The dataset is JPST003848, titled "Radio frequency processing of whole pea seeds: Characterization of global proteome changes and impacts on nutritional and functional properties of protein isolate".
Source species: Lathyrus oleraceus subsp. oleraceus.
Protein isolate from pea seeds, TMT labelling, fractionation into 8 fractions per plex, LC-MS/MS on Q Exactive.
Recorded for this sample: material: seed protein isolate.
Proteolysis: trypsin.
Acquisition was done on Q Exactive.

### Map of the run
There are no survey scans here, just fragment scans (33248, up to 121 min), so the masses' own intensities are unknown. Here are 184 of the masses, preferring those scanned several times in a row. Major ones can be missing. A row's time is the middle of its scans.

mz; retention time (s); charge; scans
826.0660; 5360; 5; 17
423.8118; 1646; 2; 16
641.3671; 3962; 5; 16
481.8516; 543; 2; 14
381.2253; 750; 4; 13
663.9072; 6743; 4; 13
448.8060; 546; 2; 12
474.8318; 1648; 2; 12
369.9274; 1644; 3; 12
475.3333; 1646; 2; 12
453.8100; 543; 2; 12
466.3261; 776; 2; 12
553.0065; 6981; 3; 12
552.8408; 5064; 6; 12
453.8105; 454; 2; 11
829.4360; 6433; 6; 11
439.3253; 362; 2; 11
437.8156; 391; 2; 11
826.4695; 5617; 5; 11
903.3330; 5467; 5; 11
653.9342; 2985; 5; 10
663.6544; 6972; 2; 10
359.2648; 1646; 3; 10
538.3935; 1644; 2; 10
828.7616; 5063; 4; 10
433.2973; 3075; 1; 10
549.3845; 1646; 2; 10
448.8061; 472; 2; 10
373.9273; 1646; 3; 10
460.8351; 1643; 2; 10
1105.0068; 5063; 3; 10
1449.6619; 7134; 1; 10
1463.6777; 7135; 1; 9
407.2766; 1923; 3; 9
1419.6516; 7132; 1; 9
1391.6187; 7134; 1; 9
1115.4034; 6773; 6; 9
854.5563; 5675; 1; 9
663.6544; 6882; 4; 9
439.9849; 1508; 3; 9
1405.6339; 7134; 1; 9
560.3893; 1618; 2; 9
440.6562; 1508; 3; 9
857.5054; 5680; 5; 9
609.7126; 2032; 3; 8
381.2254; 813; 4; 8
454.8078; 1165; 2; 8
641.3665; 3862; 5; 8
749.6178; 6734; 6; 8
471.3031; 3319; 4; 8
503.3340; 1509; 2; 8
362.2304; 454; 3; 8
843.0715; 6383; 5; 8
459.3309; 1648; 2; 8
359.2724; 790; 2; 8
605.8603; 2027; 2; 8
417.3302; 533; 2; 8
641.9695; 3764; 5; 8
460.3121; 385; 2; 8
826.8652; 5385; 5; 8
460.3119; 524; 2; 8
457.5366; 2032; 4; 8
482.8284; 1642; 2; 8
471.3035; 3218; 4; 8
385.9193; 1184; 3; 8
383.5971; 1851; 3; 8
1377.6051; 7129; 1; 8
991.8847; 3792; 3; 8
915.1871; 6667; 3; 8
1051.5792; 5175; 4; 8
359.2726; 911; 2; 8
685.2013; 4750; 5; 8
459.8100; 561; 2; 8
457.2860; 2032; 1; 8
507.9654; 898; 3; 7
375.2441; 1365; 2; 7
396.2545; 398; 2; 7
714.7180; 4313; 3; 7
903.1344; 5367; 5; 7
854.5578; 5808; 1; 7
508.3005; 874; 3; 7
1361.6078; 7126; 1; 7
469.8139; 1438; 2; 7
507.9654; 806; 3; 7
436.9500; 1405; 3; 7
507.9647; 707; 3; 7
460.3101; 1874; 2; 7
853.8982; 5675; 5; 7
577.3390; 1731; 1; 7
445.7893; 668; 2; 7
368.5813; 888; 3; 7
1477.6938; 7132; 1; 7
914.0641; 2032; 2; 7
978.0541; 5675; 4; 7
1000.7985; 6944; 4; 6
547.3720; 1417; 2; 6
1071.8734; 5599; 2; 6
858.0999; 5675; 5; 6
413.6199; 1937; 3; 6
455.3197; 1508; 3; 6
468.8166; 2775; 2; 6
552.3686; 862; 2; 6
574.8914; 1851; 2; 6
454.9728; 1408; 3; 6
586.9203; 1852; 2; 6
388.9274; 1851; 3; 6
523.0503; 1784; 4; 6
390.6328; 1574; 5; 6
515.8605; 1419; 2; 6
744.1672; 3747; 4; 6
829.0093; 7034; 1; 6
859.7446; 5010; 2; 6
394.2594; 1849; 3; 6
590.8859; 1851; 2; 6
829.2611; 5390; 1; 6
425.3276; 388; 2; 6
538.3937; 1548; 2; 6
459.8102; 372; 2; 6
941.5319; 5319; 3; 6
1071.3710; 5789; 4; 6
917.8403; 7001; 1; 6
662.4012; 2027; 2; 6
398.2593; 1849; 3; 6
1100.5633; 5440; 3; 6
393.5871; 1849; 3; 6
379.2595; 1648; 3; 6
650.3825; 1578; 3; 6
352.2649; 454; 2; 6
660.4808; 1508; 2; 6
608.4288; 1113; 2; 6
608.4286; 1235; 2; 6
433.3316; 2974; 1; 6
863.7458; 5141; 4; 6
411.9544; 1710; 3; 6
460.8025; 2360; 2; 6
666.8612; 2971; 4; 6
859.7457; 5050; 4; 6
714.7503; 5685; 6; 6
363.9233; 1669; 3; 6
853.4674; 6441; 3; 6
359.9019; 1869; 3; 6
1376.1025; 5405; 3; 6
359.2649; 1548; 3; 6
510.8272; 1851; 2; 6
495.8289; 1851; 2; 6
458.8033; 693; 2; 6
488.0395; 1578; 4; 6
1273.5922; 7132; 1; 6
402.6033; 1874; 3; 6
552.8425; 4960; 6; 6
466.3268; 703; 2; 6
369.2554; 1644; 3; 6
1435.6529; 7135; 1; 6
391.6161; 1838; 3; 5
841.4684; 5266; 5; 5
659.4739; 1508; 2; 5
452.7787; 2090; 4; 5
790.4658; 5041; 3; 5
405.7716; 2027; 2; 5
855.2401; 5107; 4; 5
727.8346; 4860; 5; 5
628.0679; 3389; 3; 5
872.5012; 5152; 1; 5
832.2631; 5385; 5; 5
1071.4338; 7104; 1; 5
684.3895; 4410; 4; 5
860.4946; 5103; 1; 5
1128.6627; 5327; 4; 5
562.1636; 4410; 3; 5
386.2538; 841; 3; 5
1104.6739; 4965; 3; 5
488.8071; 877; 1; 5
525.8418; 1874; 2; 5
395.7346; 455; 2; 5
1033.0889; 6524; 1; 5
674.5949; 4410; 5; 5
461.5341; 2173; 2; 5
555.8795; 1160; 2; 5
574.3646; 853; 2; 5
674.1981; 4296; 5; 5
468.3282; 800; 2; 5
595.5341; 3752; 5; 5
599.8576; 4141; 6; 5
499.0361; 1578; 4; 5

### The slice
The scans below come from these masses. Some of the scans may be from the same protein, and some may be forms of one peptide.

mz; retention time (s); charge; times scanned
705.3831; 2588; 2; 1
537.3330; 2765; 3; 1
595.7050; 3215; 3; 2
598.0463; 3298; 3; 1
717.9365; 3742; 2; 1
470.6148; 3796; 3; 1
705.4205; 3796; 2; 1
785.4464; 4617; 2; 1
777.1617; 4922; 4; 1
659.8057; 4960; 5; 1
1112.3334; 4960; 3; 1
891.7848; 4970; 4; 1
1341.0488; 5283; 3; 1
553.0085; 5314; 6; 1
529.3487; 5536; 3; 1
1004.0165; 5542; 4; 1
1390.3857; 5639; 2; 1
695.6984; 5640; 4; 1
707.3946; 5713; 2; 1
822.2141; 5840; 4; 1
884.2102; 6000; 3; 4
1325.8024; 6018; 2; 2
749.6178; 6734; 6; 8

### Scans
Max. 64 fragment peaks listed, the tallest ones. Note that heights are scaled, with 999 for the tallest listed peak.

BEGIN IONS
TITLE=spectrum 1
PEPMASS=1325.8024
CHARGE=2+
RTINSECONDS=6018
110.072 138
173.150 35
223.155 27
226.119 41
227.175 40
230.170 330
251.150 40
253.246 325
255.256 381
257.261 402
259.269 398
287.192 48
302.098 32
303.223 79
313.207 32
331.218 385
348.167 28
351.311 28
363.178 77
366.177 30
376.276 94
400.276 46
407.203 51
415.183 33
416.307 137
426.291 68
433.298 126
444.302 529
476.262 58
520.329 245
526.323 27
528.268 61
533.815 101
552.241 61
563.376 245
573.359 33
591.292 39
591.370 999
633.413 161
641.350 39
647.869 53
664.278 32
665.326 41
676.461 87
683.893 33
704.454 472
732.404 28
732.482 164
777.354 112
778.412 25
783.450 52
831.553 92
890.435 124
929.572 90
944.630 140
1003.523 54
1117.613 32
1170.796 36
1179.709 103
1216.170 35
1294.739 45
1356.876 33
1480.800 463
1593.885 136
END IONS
Assignment: (tmt)-TIFLPQHIDADLILVVLSGK(tmt) (confident, 99%)
Protein: Convicilin (cvc, Q9M3X6)
Assignments:
* 110.072 = imm(H)
* 223.155 = int HI-28
* 226.119 = int PQ
* 227.175 = int LI
* 230.170 = intact tag
* 251.150 = int HI
* 302.098 = int DAD
* 303.223 = a1
* 331.218 = b1
* 363.178 = int PQH
* 366.177 = int HID
* 376.276 = y1
* 415.183 = int IDAD
* 416.307 = a2
* 426.291 = b2-18
* 433.298 = y2
* 444.302 = b2
* 476.262 = int LPQH
* 520.329 = y3
* 563.376 = a3
* 573.359 = b3-18
* 591.292 = int PQHID
* 591.370 = b3
* 633.413 = y4
* 676.461 = a4
* 704.454 = b4
* 732.482 = y5
* 831.553 = y6
* 929.572 = b6
* 944.630 = y7
* 1170.796 = y9
* 1179.709 = b8
* 1294.739 = b9
* 1356.876 = y11
* 1480.800 = b11
* 1593.885 = b12

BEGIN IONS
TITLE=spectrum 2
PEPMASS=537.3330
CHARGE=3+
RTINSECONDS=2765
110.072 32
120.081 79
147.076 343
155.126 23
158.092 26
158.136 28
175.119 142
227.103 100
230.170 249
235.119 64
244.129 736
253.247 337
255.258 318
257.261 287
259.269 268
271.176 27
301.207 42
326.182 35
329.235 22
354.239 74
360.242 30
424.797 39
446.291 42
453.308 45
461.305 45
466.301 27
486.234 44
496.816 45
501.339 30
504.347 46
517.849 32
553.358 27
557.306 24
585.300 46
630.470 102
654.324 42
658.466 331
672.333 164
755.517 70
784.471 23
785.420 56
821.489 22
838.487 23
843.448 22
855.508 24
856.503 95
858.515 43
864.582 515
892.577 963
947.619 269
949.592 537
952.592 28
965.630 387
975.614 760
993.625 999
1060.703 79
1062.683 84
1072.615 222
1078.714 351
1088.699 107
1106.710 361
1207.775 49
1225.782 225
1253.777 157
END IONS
Assignment: (tmt)-AK(tmt)PHTIFLPQ (confident, 99%)
Protein: Convicilin (cvc, Q9M3X6) (or a close relative)
Assignments:
* 110.072 = imm(H)
* 120.081 = imm(F)
* 147.076 = y1
* 227.103 = y2-17
* 230.170 = intact tag
* 235.119 = int PH
* 244.129 = y2
* 301.207 = b1
* 630.470 = a2
* 658.466 = b2
* 755.517 = b3
* 864.582 = a4
* 892.577 = b4
* 965.630 = a5
* 975.614 = b5-18
* 993.625 = b5
* 1078.714 = a6
* 1088.699 = b6-18
* 1106.710 = b6
* 1225.782 = a7
* 1253.777 = b7

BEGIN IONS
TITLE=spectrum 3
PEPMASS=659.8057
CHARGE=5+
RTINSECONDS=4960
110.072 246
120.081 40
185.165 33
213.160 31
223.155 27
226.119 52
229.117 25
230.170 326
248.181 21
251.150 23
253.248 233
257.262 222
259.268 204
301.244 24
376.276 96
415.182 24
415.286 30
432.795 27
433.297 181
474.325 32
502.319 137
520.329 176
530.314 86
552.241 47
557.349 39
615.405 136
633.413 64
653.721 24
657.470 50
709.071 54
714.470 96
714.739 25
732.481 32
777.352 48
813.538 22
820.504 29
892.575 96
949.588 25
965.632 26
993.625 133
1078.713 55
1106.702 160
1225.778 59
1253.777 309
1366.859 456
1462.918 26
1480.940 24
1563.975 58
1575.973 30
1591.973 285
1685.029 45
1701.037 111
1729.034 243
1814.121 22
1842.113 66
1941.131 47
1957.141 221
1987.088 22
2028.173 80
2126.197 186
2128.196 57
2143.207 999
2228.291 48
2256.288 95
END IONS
Assignment: none found

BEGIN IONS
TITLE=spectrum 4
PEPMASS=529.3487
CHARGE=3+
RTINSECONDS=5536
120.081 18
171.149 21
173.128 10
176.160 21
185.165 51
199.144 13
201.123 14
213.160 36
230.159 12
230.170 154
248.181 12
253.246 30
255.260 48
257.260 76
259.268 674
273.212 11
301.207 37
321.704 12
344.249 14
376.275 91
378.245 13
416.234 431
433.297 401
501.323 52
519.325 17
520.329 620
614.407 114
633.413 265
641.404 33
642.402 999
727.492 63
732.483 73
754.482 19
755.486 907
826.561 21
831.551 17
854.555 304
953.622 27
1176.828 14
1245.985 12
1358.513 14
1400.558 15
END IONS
Against scan 1, the neutral mass is about 1064.57 Da lighter. The peaks in common include that scan's y1, y2, y3, y4, y5 and y6. Shifted by that mass: scan 1's b11 to 416.234 (b2 here).
Assignment: (tmt)-ADLILVVLSGK(tmt) (confident, 99%)
Protein: Convicilin (cvc, Q9M3X6)
Assignments:
* 171.149 = int VV-28
* 173.128 = int LS-28
* 185.165 = int LV-28
* 199.144 = int VV
* 201.123 = int LS
* 213.160 = int LV
* 230.170 = intact tag
* 273.212 = a1
* 301.207 = b1
* 376.275 = y1
* 416.234 = b2
* 433.297 = y2
* 501.323 = a3
* 520.329 = y3
* 614.407 = a4
* 633.413 = y4
* 642.402 = b4
* 727.492 = a5
* 732.483 = y5
* 755.486 = b5
* 826.561 = a6
* 831.551 = y6
* 854.555 = b6
* 953.622 = b7

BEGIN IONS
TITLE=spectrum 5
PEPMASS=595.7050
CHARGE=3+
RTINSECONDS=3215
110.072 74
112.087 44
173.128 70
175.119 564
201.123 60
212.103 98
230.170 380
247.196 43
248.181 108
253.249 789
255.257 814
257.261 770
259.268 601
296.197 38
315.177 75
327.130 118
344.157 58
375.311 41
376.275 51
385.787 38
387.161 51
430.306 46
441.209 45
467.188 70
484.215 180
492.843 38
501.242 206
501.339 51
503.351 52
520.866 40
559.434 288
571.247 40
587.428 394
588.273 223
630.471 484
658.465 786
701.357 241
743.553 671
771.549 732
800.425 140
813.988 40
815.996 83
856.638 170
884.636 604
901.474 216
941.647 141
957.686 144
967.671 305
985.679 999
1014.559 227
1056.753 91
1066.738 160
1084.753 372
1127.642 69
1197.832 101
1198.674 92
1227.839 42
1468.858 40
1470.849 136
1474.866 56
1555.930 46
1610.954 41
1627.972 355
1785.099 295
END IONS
Assignment: (tmt)-K(tmt)AILTVLSPNDR (confident, 99%)
Protein: Convicilin (cvc, Q9M3X6) (or a close relative)
Assignments:
* 112.087 = imm(R-17)
* 173.128 = int TV-28
* 175.119 = y1
* 201.123 = int TV
* 212.103 = int PN
* 230.170 = intact tag
* 327.130 = int PND
* 387.161 = y3-17
* 484.215 = y4-17
* 501.242 = y4
* 559.434 = a1
* 571.247 = y5-17
* 587.428 = b1
* 588.273 = y5
* 630.471 = a2
* 658.465 = b2
* 701.357 = y6
* 743.553 = a3
* 771.549 = b3
* 800.425 = y7
* 856.638 = a4
* 884.636 = b4
* 901.474 = y8
* 957.686 = a5
* 967.671 = b5-18
* 985.679 = b5
* 1014.559 = y9
* 1056.753 = a6
* 1066.738 = b6-18
* 1084.753 = b6
* 1127.642 = y10
* 1197.832 = b7
* 1198.674 = y11
* 1785.099 = prec

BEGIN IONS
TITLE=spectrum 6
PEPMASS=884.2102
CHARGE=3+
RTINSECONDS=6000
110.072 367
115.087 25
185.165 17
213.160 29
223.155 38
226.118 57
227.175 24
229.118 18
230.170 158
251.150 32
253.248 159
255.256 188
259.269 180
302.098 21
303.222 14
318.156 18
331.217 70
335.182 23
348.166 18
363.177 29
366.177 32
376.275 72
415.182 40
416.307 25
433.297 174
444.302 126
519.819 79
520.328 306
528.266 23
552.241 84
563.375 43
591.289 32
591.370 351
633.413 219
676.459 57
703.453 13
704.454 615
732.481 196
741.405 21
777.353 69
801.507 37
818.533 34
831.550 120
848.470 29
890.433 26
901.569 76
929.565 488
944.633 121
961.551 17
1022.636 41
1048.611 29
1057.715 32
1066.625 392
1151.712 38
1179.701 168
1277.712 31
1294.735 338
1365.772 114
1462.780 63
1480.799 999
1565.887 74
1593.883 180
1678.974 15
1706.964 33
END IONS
The same neutral mass as scan 1, at another charge and at about the same time. Recurring here: scan 1's b12, y1, y2, y3, y4, y5, y6 and y7.
Assignment: (tmt)-TIFLPQHIDADLILVVLSGK(tmt) (confident, 99%)
Protein: Convicilin (cvc, Q9M3X6)
Assignments:
* 110.072 = imm(H)
* 185.165 = int LV-28
* 213.160 = int LV
* 223.155 = int HI-28
* 226.118 = int PQ
* 227.175 = int LI
* 229.118 = int ID
* 230.170 = intact tag
* 251.150 = int HI
* 302.098 = int DAD
* 303.222 = a1
* 331.217 = b1
* 363.177 = int PQH
* 366.177 = int HID
* 376.275 = y1
* 415.182 = int IDAD
* 416.307 = a2
* 433.297 = y2
* 444.302 = b2
* 520.328 = y3
* 563.375 = a3
* 591.289 = int PQHID
* 591.370 = b3
* 633.413 = y4
* 676.459 = a4
* 704.454 = b4
* 732.481 = y5
* 801.507 = b5
* 831.550 = y6
* 901.569 = a6
* 929.565 = b6
* 944.633 = y7
* 1048.611 = b7-18
* 1057.715 = y8
* 1066.625 = b7
* 1151.712 = a8
* 1179.701 = b8
* 1277.712 = b9-17
* 1294.735 = b9
* 1365.772 = b10
* 1462.780 = b11-18
* 1480.799 = b11
* 1565.887 = a12
* 1593.883 = b12
* 1678.974 = a13
* 1706.964 = b13

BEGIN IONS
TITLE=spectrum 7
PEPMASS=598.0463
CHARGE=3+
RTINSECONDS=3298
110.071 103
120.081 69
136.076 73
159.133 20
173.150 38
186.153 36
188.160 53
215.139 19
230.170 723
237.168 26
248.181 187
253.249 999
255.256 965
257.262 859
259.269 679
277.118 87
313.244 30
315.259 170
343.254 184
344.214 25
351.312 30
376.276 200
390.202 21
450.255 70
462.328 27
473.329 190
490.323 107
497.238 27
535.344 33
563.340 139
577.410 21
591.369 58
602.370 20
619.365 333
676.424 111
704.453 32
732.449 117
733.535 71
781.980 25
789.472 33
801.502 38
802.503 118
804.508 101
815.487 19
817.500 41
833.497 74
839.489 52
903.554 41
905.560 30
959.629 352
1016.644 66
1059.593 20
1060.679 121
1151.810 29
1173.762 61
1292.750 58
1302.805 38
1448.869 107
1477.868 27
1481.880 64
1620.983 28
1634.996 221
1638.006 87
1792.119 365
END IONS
Assignment: (tmt)-LFEITPEK(tmt)K(tmt) (confident, 99%)
Protein: Convicilin (cvc, Q9M3X6)
Assignments:
* 120.081 = imm(F)
* 230.170 = intact tag
* 315.259 = a1
* 343.254 = b1
* 376.276 = y1
* 390.202 = int FEI
* 462.328 = a2
* 490.323 = b2
* 591.369 = a3
* 619.365 = b3
* 704.453 = a4
* 732.449 = b4
* 733.535 = y2
* 815.487 = b5-18
* 833.497 = b5
* 959.629 = y4
* 1059.593 = b7
* 1060.679 = y5
* 1173.762 = y6
* 1302.805 = y7
* 1792.119 = prec

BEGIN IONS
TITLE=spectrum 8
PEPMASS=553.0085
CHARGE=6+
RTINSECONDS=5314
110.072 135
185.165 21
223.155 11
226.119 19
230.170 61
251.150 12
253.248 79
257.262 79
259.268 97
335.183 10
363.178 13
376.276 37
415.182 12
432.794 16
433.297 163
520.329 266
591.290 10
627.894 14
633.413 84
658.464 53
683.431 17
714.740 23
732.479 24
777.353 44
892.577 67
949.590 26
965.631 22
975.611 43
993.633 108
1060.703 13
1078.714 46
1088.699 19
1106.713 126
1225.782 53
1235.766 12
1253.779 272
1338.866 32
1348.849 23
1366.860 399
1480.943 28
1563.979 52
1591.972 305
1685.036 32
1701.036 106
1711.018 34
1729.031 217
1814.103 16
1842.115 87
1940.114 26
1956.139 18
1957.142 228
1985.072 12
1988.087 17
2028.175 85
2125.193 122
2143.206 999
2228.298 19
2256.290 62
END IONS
Relative to scan 6, the neutral mass is about 662.40 Da heavier. The peaks in common include that scan's y1, y2, y3, y4 and y5. Moved by the same mass: scan 6's b1 to 993.633 (b5 here), b2 to 1106.713 (b6 here), b3 to 1253.779 (b7 here), b4 to 1366.860 (b8 here), b6 to 1591.972 (b10 here).
Assignment: (tmt)-AK(tmt)PHTIFLPQHIDADLILVVLSGK(tmt) (confident, 99%)
Protein: Convicilin (cvc, Q9M3X6)
Assignments:
* 110.072 = imm(H)
* 223.155 = int HI-28
* 226.119 = int PQ
* 230.170 = intact tag
* 251.150 = int HI
* 363.178 = int PQH
* 376.276 = y1
* 415.182 = int IDAD
* 433.297 = y2
* 520.329 = y3
* 591.290 = int PQHID
* 633.413 = y4
* 658.464 = b2
* 732.479 = y5
* 892.577 = b4
* 965.631 = a5
* 975.611 = b5-18
* 993.633 = b5
* 1078.714 = a6
* 1088.699 = b6-18
* 1106.713 = b6
* 1225.782 = a7
* 1235.766 = b7-18
* 1253.779 = b7
* 1338.866 = y11-18
* 1348.849 = b8-18
* 1366.860 = b8
* 1563.979 = a10
* 1591.972 = b10
* 1701.036 = a11
* 1711.018 = b11-18
* 1729.031 = b11
* 1842.115 = b12
* 1940.114 = b13-17
* 1957.142 = b13
* 2028.175 = b14
* 2125.193 = b15-18
* 2143.206 = b15
* 2228.298 = a16
* 2256.290 = b16

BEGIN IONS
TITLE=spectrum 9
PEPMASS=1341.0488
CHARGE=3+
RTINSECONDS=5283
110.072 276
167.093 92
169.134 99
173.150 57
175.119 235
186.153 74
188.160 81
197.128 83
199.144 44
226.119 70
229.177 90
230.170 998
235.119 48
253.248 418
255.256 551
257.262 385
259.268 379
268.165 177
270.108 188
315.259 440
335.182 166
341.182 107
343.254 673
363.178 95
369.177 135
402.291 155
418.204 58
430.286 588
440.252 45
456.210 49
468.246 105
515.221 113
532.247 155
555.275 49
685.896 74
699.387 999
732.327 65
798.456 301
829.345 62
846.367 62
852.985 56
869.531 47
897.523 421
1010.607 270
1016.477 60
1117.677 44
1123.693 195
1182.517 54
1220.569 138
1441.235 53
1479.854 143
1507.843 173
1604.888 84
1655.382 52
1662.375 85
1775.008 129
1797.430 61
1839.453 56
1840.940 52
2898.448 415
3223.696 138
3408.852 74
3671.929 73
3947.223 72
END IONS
Assignment: not identified

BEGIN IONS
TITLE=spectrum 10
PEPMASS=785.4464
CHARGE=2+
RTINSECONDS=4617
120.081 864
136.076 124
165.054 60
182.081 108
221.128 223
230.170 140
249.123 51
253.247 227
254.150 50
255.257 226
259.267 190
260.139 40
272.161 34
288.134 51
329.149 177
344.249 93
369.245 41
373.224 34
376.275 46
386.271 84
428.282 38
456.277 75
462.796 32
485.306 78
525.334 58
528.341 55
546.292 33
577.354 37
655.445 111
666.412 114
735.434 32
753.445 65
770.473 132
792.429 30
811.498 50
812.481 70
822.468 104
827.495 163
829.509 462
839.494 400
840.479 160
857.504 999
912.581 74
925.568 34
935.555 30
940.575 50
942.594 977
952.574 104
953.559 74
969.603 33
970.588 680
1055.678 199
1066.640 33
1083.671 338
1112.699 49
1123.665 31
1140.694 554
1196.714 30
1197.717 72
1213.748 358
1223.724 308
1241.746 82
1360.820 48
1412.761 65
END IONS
Assignment: (tmt)-RSPLSSILGTFY (confident, 99%)
Protein: Convicilin (cvc, Q9M3X6)
Assignments:
* 120.081 = imm(F)
* 136.076 = imm(Y)
* 182.081 = y1
* 221.128 = int TF-28
* 230.170 = intact tag
* 249.123 = int TF
* 254.150 = int LGT-18
* 272.161 = int LGT
* 329.149 = y2
* 386.271 = b1
* 456.277 = b2-17
* 666.412 = b4-17
* 753.445 = b5-17
* 770.473 = b5
* 829.509 = a6
* 839.494 = b6-18
* 840.479 = b6-17
* 857.504 = b6
* 942.594 = a7
* 952.574 = b7-18
* 953.559 = b7-17
* 970.588 = b7
* 1055.678 = a8
* 1066.640 = b8-17
* 1083.671 = b8
* 1112.699 = a9
* 1123.665 = b9-17
* 1140.694 = b9
* 1213.748 = a10
* 1223.724 = b10-18
* 1241.746 = b10

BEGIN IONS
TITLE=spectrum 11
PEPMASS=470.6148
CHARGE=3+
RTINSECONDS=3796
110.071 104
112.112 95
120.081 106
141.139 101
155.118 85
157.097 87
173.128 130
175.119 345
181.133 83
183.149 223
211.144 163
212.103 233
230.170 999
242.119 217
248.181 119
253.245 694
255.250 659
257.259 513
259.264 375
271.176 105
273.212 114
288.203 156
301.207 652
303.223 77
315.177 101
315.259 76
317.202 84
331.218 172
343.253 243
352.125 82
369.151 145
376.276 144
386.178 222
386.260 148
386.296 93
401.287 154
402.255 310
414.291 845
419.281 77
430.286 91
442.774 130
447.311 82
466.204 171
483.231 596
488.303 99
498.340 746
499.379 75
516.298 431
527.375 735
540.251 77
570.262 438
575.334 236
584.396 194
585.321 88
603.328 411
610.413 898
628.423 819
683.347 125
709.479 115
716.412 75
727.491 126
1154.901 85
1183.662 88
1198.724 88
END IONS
Assignment: (tmt)-AILTVLSPND(-h2o)R (fairly confident, 90%)
Protein: Convicilin (cvc, Q9M3X6) (or a close relative)
Assignments:
* 175.119 = y1
* 212.103 = int PN
* 230.170 = intact tag
* 242.119 = y4^2+
* 273.212 = a1
* 301.207 = b1
* 369.151 = y3-17
* 386.178 = y3
* 386.296 = a2
* 414.291 = b2
* 466.204 = y4-17
* 483.231 = y4
* 499.379 = a3
* 527.375 = b3
* 570.262 = y5
* 610.413 = b4-18
* 628.423 = b4
* 683.347 = y6
* 709.479 = b5-18
* 727.491 = b5

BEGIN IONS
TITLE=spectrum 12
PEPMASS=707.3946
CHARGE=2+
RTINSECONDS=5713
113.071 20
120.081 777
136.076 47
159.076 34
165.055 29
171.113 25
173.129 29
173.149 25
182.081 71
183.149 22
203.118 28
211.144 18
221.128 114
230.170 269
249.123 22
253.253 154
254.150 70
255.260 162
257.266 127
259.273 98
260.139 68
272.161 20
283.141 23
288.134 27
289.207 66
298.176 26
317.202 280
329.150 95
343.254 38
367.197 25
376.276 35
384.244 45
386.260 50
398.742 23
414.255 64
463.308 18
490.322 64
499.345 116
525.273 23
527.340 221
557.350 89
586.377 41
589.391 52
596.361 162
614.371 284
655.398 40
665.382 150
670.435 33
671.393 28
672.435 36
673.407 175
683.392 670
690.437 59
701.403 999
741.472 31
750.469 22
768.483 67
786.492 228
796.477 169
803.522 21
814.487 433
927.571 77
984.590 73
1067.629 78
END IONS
Relative to scan 10, this peptide measures about 156.10 Da lighter. Recurring here: scan 10's y1 and y2. Shifted by that mass: that scan's b5 to 614.371 (b4 here), b6 to 701.403 (b5 here), b7 to 814.487 (b6 here), b8 to 927.571 (b7 here), b9 to 984.590 (b8 here).
Assignment: (tmt)-SPLSSILGTFY (confident, 99%)
Protein: Convicilin (cvc, Q9M3X6)
Assignments:
* 120.081 = imm(F)
* 136.076 = imm(Y)
* 159.076 = int GT
* 171.113 = int LG
* 182.081 = y1
* 183.149 = int PL-28
* 211.144 = int PL
* 221.128 = int TF-28
* 230.170 = intact tag
* 249.123 = int TF
* 254.150 = int LGT-18
* 272.161 = int LGT
* 289.207 = a1
* 298.176 = int PLS
* 317.202 = b1
* 329.150 = y2
* 386.260 = a2
* 414.255 = b2
* 499.345 = a3
* 527.340 = b3
* 586.377 = a4
* 596.361 = b4-18
* 614.371 = b4
* 673.407 = a5
* 683.392 = b5-18
* 701.403 = b5
* 786.492 = a6
* 796.477 = b6-18
* 814.487 = b6
* 927.571 = b7
* 984.590 = b8
* 1067.629 = b9-18

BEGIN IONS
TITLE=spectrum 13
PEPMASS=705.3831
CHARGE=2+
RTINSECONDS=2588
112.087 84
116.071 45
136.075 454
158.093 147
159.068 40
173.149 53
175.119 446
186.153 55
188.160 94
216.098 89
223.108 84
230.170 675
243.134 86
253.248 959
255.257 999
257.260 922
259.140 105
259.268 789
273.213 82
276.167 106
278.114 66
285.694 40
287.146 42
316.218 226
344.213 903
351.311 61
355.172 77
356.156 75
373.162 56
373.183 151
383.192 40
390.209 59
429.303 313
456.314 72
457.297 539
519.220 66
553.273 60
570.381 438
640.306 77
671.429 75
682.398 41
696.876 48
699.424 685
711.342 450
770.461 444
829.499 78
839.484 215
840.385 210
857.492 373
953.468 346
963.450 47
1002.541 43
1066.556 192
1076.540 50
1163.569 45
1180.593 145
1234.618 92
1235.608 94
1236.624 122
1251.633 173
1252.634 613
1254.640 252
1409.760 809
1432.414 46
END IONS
Assignment: (tmt)-NILEASYNTR (confident, 99%)
Protein: Convicilin (cvc, Q9M3X6)
Assignments:
* 112.087 = imm(R-17)
* 136.075 = imm(Y)
* 158.093 = y1-17
* 175.119 = y1
* 216.098 = int NT
* 230.170 = intact tag
* 243.134 = int LE
* 259.140 = y2-17
* 276.167 = y2
* 278.114 = int YN
* 316.218 = a1
* 344.213 = b1
* 373.183 = y3-17
* 390.209 = y3
* 429.303 = a2
* 457.297 = b2
* 553.273 = y4
* 570.381 = b3
* 640.306 = y5
* 671.429 = a4
* 682.398 = b4-17
* 696.876 = prec-17^2+
* 699.424 = b4
* 711.342 = y6
* 770.461 = b5
* 829.499 = a6
* 839.484 = b6-18
* 840.385 = y7
* 857.492 = b6
* 953.468 = y8
* 1002.541 = b7-18
* 1066.556 = y9
* 1409.760 = prec

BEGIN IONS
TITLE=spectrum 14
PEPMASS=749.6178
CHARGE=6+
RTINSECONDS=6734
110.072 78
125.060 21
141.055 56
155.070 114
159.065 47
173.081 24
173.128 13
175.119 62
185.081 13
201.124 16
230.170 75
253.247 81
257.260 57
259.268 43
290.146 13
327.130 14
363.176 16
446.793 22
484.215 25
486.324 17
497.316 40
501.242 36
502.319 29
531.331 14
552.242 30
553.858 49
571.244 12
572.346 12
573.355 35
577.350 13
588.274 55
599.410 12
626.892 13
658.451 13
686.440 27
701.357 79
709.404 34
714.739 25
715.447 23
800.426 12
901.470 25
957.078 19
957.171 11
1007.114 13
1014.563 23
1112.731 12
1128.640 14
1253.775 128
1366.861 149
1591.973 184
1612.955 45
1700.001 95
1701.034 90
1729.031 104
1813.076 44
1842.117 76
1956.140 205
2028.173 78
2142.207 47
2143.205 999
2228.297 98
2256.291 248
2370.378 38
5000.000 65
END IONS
Relative to scan 8, the neutral mass is about 1179.66 Da heavier. The peaks in common include that scan's b7, b8, b10, b11, b12, b14, b15 and b16. Moved by the same mass: that scan's y2 to 1612.955 (y13 here), y3 to 1700.001 (y14 here), y4 to 1813.076 (y15 here).
Assignment: (tmt)-AK(tmt)PHTIFLPQHIDADLILVVLSGK(tmt)AILTVLSPNDR (confident, 99%)
Protein: Convicilin (cvc, Q9M3X6)
Assignments:
* 110.072 = imm(H)
* 173.128 = int LS-28
* 175.119 = y1
* 201.124 = int LS
* 230.170 = intact tag
* 290.146 = y2
* 327.130 = int PND
* 363.176 = int PQH
* 446.793 = b4^2+
* 484.215 = y4-17
* 486.324 = int GK(tmt)A
* 497.316 = b5^2+
* 501.242 = y4
* 502.319 = int SGK(tmt)
* 531.331 = b10^3+
* 553.858 = b6^2+
* 571.244 = y5-17
* 573.355 = int SGK(tmt)A
* 588.274 = y5
* 599.410 = int GK(tmt)AI
* 701.357 = y6
* 709.404 = int PHTIFL
* 800.426 = y7
* 901.470 = y8
* 1014.563 = y9
* 1128.640 = b16^2+
* 1253.775 = b7
* 1366.861 = b8
* 1591.973 = b10
* 1612.955 = y13
* 1700.001 = y14
* 1701.034 = a11
* 1729.031 = b11
* 1813.076 = y15
* 1842.117 = b12
* 2028.173 = b14
* 2143.205 = b15
* 2228.297 = a16
* 2256.291 = b16

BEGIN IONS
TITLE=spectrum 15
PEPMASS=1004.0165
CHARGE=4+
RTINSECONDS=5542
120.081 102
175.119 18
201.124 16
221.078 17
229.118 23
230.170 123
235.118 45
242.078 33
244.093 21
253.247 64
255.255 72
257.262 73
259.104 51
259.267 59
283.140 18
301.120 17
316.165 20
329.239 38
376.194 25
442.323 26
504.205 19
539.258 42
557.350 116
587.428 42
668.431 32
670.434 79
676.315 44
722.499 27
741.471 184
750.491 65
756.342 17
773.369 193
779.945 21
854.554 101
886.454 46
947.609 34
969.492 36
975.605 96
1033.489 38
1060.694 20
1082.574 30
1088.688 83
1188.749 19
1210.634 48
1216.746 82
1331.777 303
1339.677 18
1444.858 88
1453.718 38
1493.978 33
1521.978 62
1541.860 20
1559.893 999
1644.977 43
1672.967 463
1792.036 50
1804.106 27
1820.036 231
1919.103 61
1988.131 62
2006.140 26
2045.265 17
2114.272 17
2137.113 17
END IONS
Assignment: [+229.1629]-K[+229.1629]YPQLQDLDLFVSC[+45.9877]VEINEGALM[+15.9949]LPHYNSR (fairly confident, 90%)
Protein: Convicilin (cvc, Q9M3X6)
Assignments:
* 120.081 = imm(F)
* 175.119 = y1
* 201.124 = int DL-28
* 229.118 = int DL
* 230.170 = intact tag
* 235.118 = int PH
* 244.093 = int QD
* 376.194 = y3
* 539.258 = y4
* 587.428 = b1
* 676.315 = y5
* 722.499 = a2
* 750.491 = b2
* 756.342 = y6-17
* 773.369 = y6
* 886.454 = y7
* 947.609 = a4
* 969.492 = y8-64
* 975.605 = b4
* 1033.489 = y8
* 1060.694 = a5
* 1082.574 = y9-64
* 1088.688 = b5
* 1188.749 = a6
* 1210.634 = y11-64
* 1216.746 = b6
* 1331.777 = b7
* 1339.677 = y12-64
* 1444.858 = b8
* 1453.718 = y13-64
* 1559.893 = b9
* 1644.977 = a10
* 1672.967 = b10
* 1792.036 = a11
* 1820.036 = b11
* 1919.103 = b12
* 1988.131 = b13-18
* 2006.140 = b13
* 2137.113 = b14-18

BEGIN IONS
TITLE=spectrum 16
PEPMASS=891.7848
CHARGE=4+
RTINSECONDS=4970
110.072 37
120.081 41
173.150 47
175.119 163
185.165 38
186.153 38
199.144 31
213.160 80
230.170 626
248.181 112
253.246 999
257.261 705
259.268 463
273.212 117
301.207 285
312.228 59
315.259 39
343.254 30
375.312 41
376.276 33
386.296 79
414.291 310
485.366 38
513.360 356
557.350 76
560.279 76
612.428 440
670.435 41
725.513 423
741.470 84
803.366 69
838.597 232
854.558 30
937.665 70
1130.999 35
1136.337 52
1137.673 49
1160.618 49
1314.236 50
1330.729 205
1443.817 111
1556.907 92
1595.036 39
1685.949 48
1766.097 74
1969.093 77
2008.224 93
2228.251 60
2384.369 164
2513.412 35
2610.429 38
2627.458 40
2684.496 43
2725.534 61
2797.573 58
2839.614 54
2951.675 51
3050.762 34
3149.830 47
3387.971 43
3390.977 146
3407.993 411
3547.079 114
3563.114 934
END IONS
Assignment: (tmt)-AIVVLLVNEGK(tmt)GNLELLGLK(tmt)NEQQER (confident, 99%)
Protein: Convicilin (cvc, Q9M3X6)
Assignments:
* 175.119 = y1
* 230.170 = intact tag
* 273.212 = a1
* 301.207 = b1
* 312.228 = int IVV
* 386.296 = a2
* 414.291 = b2
* 485.366 = a3
* 513.360 = b3
* 560.279 = y4
* 612.428 = b4
* 725.513 = b5
* 803.366 = y6
* 838.597 = b6
* 937.665 = b7
* 1160.618 = y7
* 1314.236 = y19^2+
* 1330.729 = y9
* 1443.817 = y10
* 1556.907 = y11
* 1595.036 = b11
* 1685.949 = y12
* 1766.097 = b13
* 2008.224 = b15
* 2384.369 = y17
* 2513.412 = y18
* 2610.429 = y19-17
* 2627.458 = y19
* 2839.614 = y21

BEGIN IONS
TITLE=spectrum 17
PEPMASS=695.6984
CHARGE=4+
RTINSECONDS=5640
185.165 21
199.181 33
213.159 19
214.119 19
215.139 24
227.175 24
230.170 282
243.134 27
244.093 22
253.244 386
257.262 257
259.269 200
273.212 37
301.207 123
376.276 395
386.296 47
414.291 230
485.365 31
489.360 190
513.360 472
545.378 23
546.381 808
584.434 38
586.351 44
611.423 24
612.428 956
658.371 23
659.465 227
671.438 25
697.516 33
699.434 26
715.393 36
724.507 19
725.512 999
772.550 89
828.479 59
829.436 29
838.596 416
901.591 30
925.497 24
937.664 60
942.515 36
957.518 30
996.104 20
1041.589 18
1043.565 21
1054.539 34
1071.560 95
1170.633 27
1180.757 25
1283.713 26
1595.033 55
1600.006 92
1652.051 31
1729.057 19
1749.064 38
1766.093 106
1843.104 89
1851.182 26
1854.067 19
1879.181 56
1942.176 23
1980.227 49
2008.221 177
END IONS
Compared with scan 16, this peptide measures about 784.35 Da lighter. The peaks in common include that scan's b3, b4, b5, b6, b7, b11, b13 and b15. Moved by the same mass: that scan's y7 to 376.276 (y1 here), y9 to 546.381 (y3 here), y10 to 659.465 (y4 here), y11 to 772.550 (y5 here), y12 to 901.591 (y6 here).
Assignment: (tmt)-AIVVLLVNEGK(tmt)GNLELLGLK(tmt) (confident, 99%)
Protein: Convicilin (cvc, Q9M3X6)
Assignments:
* 185.165 = int IV-28
* 199.181 = int LL-28
* 213.159 = int IV
* 214.119 = int VN
* 215.139 = int LE-28
* 227.175 = int LL
* 230.170 = intact tag
* 243.134 = int LE
* 244.093 = int NE
* 273.212 = a1
* 301.207 = b1
* 376.276 = y1
* 386.296 = a2
* 414.291 = b2
* 485.365 = a3
* 489.360 = y2
* 513.360 = b3
* 546.381 = y3
* 584.434 = a4
* 586.351 = int GK(tmt)GN
* 612.428 = b4
* 658.371 = int NEGK(tmt)
* 659.465 = y4
* 697.516 = a5
* 725.512 = b5
* 772.550 = y5
* 838.596 = b6
* 901.591 = y6
* 937.664 = b7
* 996.104 = b15-17^2+
* 1180.757 = b9
* 1595.033 = b11
* 1600.006 = y11
* 1652.051 = b12
* 1729.057 = y12
* 1749.064 = b13-17
* 1766.093 = b13
* 1843.104 = y13
* 1851.182 = a14
* 1879.181 = b14
* 1942.176 = y14
* 1980.227 = a15
* 2008.221 = b15

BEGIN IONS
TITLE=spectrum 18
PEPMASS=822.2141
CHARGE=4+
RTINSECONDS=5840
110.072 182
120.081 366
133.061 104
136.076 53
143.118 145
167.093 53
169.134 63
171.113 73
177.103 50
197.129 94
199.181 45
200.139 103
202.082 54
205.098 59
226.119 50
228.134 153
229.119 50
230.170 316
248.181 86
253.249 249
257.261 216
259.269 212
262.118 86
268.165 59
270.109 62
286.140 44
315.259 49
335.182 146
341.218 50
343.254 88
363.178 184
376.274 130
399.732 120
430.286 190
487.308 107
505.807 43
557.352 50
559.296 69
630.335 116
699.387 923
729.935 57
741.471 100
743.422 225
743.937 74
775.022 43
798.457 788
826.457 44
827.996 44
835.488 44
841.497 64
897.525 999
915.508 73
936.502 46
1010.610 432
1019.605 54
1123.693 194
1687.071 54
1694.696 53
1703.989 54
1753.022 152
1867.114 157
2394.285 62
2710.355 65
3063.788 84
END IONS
Assignment: (tmt)-LSPGDVVIIPAGHPVAITASSNLNLLGFGIN (fairly confident, 90%)
Protein: Convicilin (cvc, Q9M3X6)
Assignments:
* 110.072 = imm(H)
* 120.081 = imm(F)
* 133.061 = y1
* 143.118 = int VA-28
* 169.134 = int PV-28
* 171.113 = int VA
* 177.103 = int GF-28
* 197.129 = int PV
* 202.082 = int SN
* 205.098 = int GF
* 226.119 = int PAG
* 228.134 = y2-18
* 229.119 = y2-17
* 230.170 = intact tag
* 262.118 = int GFG
* 268.165 = int PVA
* 270.109 = int PGD
* 286.140 = y3-17
* 315.259 = a1
* 341.218 = int LNL
* 343.254 = b1
* 363.178 = int PAGH
* 430.286 = b2
* 559.296 = int PAGHPV
* 699.387 = b5
* 798.457 = b6
* 841.497 = b15^2+
* 897.525 = b7
* 1010.610 = b8
* 1019.605 = b19^2+
* 1123.693 = b9
* 1753.022 = b16

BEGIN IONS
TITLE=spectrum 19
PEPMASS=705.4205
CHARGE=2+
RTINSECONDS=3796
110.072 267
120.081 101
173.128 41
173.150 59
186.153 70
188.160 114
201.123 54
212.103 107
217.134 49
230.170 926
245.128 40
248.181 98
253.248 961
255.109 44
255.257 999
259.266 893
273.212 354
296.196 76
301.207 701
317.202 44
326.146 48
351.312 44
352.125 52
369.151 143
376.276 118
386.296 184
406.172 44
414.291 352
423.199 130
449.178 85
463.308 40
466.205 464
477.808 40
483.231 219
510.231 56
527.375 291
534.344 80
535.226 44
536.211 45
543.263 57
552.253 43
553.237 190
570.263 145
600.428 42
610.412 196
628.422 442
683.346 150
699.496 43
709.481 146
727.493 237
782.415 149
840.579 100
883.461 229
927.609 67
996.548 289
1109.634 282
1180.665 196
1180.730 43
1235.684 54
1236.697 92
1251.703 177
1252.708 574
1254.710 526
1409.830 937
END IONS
Same neutral mass as scan 11, at another charge and at about the same time. Shared peaks include that scan's b1, b2, b3, b4, b5, y4, y5 and y6.
Assignment: (tmt)-AILTVLSPND(-h2o)R (fairly confident, 85%); or anything else (doubtful, 15%)
Protein: Convicilin (cvc, Q9M3X6) (or a close relative)
Assignments:
* 230.170 = intact tag
* 255.109 = y2-17
* 273.212 = a1
* 301.207 = b1
* 369.151 = y3-17
* 386.296 = a2
* 414.291 = b2
* 466.205 = y4-17
* 483.231 = y4
* 527.375 = b3
* 552.253 = y5-18
* 553.237 = y5-17
* 570.263 = y5
* 600.428 = a4
* 610.412 = b4-18
* 628.422 = b4
* 683.346 = y6
* 699.496 = a5
* 709.481 = b5-18
* 727.493 = b5
* 782.415 = y7
* 840.579 = b6
* 883.461 = y8
* 927.609 = b7
* 996.548 = y9
* 1109.634 = y10
* 1409.830 = prec

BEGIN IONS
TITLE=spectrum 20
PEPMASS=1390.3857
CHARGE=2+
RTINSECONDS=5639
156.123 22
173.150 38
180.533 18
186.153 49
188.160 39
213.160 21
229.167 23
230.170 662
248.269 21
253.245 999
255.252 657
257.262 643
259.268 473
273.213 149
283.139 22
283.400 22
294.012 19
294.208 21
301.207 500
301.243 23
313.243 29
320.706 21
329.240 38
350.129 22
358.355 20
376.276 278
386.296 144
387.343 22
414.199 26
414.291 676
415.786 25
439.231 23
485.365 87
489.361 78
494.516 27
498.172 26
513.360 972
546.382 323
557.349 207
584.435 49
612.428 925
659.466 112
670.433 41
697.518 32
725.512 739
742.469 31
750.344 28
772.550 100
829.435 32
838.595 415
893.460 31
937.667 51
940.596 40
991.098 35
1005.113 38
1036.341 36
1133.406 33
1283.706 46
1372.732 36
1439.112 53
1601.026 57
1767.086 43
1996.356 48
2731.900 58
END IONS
The same neutral mass as scan 17, at another charge and at about the same time. Shared peaks include that scan's b5, b6, b7, y1, y2, y3, y4 and y5.
Assignment: (tmt)-AIVVLLVNEGK(tmt)GNLELLGLK(tmt) (confident, 99%)
Protein: Convicilin (cvc, Q9M3X6)
Assignments:
* 213.160 = int IV
* 230.170 = intact tag
* 273.213 = a1
* 301.207 = b1
* 376.276 = y1
* 386.296 = a2
* 414.199 = int GNLE
* 414.291 = b2
* 485.365 = a3
* 489.361 = y2
* 513.360 = b3
* 546.382 = y3
* 584.435 = a4
* 612.428 = b4
* 659.466 = y4
* 697.518 = a5
* 725.512 = b5
* 772.550 = y5
* 838.595 = b6
* 937.667 = b7

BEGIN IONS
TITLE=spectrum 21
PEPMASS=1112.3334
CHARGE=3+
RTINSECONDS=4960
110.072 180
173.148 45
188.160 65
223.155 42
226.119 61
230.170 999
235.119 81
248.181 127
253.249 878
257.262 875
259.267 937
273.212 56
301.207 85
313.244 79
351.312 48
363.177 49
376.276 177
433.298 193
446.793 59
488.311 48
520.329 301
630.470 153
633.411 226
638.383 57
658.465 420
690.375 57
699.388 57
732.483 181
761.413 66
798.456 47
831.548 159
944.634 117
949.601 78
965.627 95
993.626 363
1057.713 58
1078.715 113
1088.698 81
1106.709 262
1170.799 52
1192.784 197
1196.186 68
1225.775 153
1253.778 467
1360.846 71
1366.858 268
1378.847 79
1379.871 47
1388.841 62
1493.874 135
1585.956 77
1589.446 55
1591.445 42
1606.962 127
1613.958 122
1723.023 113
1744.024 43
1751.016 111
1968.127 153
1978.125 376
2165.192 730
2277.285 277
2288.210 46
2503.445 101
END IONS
Against scan 8, this peptide measures about 21.97 Da heavier. Recurring here: that scan's b6, b7, b8, y1, y2, y3, y4 and y5. Shifted by that mass: scan 8's b15 to 2165.192.
Assignment: (tmt)-AK(tmt)PHTIFLPQHIDADLILVVLSGK(tmt) + a sodium ion in place of a proton (+21.982 Da) (site open) (fairly confident, 90%)
Protein: Convicilin (cvc, Q9M3X6)
Assignments:
* 110.072 = imm(H)
* 226.119 = int PQ
* 230.170 = intact tag
* 235.119 = int PH
* 273.212 = a1
* 301.207 = b1
* 363.177 = int PQH
* 376.276 = y1
* 433.298 = y2
* 446.793 = b4^2+
* 488.311 = b5-18^2+
* 520.329 = y3
* 630.470 = a2
* 633.411 = y4
* 658.465 = b2
* 732.483 = y5
* 831.548 = y6
* 944.634 = y7
* 965.627 = a5
* 993.626 = b5
* 1057.713 = y8
* 1078.715 = a6
* 1088.698 = b6-18
* 1106.709 = b6
* 1170.799 = y9
* 1196.186 = b17^2+
* 1225.775 = a7
* 1253.778 = b7
* 1360.846 = y11-18
* 1366.858 = b8
* 1378.847 = y11
* 1493.874 = y12
* 1606.962 = y13
* 1744.024 = y14
* 2165.192 = b15

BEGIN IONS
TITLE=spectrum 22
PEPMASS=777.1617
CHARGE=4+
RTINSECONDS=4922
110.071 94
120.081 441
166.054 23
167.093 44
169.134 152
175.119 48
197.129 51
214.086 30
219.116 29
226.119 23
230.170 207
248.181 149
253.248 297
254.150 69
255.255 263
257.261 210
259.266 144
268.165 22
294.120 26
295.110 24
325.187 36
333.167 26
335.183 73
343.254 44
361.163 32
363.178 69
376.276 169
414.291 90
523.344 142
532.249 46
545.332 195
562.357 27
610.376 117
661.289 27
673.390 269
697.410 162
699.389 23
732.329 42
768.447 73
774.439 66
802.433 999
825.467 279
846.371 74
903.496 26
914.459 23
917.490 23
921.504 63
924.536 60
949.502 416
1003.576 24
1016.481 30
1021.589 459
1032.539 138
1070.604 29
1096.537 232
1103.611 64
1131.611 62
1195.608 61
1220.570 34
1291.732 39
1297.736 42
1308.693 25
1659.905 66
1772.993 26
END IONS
Assignment: (tmt)-PAGHPVAITASSNLNLLGFGINAENNER (fairly confident, 90%)
Protein: Convicilin (cvc, Q9M3X6)
Assignments:
* 110.071 = imm(H)
* 120.081 = imm(F)
* 175.119 = y1
* 230.170 = intact tag
* 532.249 = y4
* 661.289 = y5
* 732.329 = y6
* 846.371 = y7
* 1016.481 = y9
* 1220.570 = y11
* 1659.905 = b15
* 1772.993 = b16

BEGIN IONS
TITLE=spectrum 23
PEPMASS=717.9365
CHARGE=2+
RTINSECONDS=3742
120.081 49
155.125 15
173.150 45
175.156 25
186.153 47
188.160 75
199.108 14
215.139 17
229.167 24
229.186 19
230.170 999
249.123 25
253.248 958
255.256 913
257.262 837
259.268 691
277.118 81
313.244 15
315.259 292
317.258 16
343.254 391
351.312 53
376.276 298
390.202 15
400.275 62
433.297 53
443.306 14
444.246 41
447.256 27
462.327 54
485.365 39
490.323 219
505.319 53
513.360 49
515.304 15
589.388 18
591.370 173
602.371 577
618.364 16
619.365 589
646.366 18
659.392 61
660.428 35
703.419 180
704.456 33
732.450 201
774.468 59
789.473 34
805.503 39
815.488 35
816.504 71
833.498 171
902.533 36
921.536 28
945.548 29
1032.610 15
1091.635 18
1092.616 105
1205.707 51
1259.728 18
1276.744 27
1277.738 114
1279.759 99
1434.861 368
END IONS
Against scan 7, the neutral mass is about 357.26 Da lighter. Recurring here: scan 7's b1, b2, b3, b4, b5 and y1. Moved by the same mass: that scan's y4 to 602.371 (y3 here), y5 to 703.419 (y4 here), y6 to 816.504 (y5 here), y7 to 945.548 (y6 here).
Assignment: (tmt)-LFEITPEK(tmt) (confident, 99%)
Protein: Convicilin (cvc, Q9M3X6)
Assignments:
* 120.081 = imm(F)
* 230.170 = intact tag
* 315.259 = a1
* 343.254 = b1
* 376.276 = y1
* 390.202 = int FEI
* 462.327 = a2
* 490.323 = b2
* 505.319 = y2
* 591.370 = a3
* 602.371 = y3
* 619.365 = b3
* 703.419 = y4
* 704.456 = a4
* 732.450 = b4
* 805.503 = a5
* 815.488 = b5-18
* 816.504 = y5
* 833.498 = b5
* 945.548 = y6
* 1092.616 = y7
* 1434.861 = prec

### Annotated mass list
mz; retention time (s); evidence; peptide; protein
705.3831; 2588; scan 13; (tmt)-NILEASYNTR; cvc
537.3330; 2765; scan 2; (tmt)-AK(tmt)PHTIFLPQ; cvc (or a close relative)
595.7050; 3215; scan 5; (tmt)-K(tmt)AILTVLSPNDR; cvc (or a close relative)
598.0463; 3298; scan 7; (tmt)-LFEITPEK(tmt)K(tmt); cvc
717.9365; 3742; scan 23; (tmt)-LFEITPEK(tmt); cvc
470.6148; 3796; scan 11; (tmt)-AILTVLSPND(-h2o)R; cvc (or a close relative)
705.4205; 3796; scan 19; (tmt)-AILTVLSPND(-h2o)R; cvc (or a close relative)
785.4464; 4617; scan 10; (tmt)-RSPLSSILGTFY; cvc
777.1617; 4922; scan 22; (tmt)-PAGHPVAITASSNLNLLGFGINAENNER; cvc
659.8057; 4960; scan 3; not assigned; -
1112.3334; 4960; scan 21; (tmt)-AK(tmt)PHTIFLPQHIDADLILVVLSGK(tmt), carrying a sodium ion in place of a proton (+21.982 Da) at an undetermined site; cvc
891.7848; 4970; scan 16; (tmt)-AIVVLLVNEGK(tmt)GNLELLGLK(tmt)NEQQER; cvc
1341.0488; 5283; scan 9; not assigned; -
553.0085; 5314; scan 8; (tmt)-AK(tmt)PHTIFLPQHIDADLILVVLSGK(tmt); cvc
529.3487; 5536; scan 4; (tmt)-ADLILVVLSGK(tmt); cvc
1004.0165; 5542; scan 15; [+229.1629]-K[+229.1629]YPQLQDLDLFVSC[+45.9877]VEINEGALM[+15.9949]LPHYNSR; cvc
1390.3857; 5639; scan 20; (tmt)-AIVVLLVNEGK(tmt)GNLELLGLK(tmt); cvc
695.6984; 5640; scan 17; (tmt)-AIVVLLVNEGK(tmt)GNLELLGLK(tmt); cvc
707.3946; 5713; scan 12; (tmt)-SPLSSILGTFY; cvc
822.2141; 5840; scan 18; (tmt)-LSPGDVVIIPAGHPVAITASSNLNLLGFGIN; cvc
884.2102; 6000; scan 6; (tmt)-TIFLPQHIDADLILVVLSGK(tmt); cvc
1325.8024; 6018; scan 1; (tmt)-TIFLPQHIDADLILVVLSGK(tmt); cvc
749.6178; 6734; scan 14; (tmt)-AK(tmt)PHTIFLPQHIDADLILVVLSGK(tmt)AILTVLSPNDR; cvc

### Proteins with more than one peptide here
- Scans 1, 2, 4, 5, 6, 7, 8, 10, 11, 12, 13, 14, 15, 16, 17, 18, 19, 20, 21, 22 and 23: 17 peptides of Convicilin (cvc, Q9M3X6). These scans cover residues 247-281, 345-354, 428-491, 508-544 and 602-613 of its 613 residues. 3 of the peptides could also come from a close relative.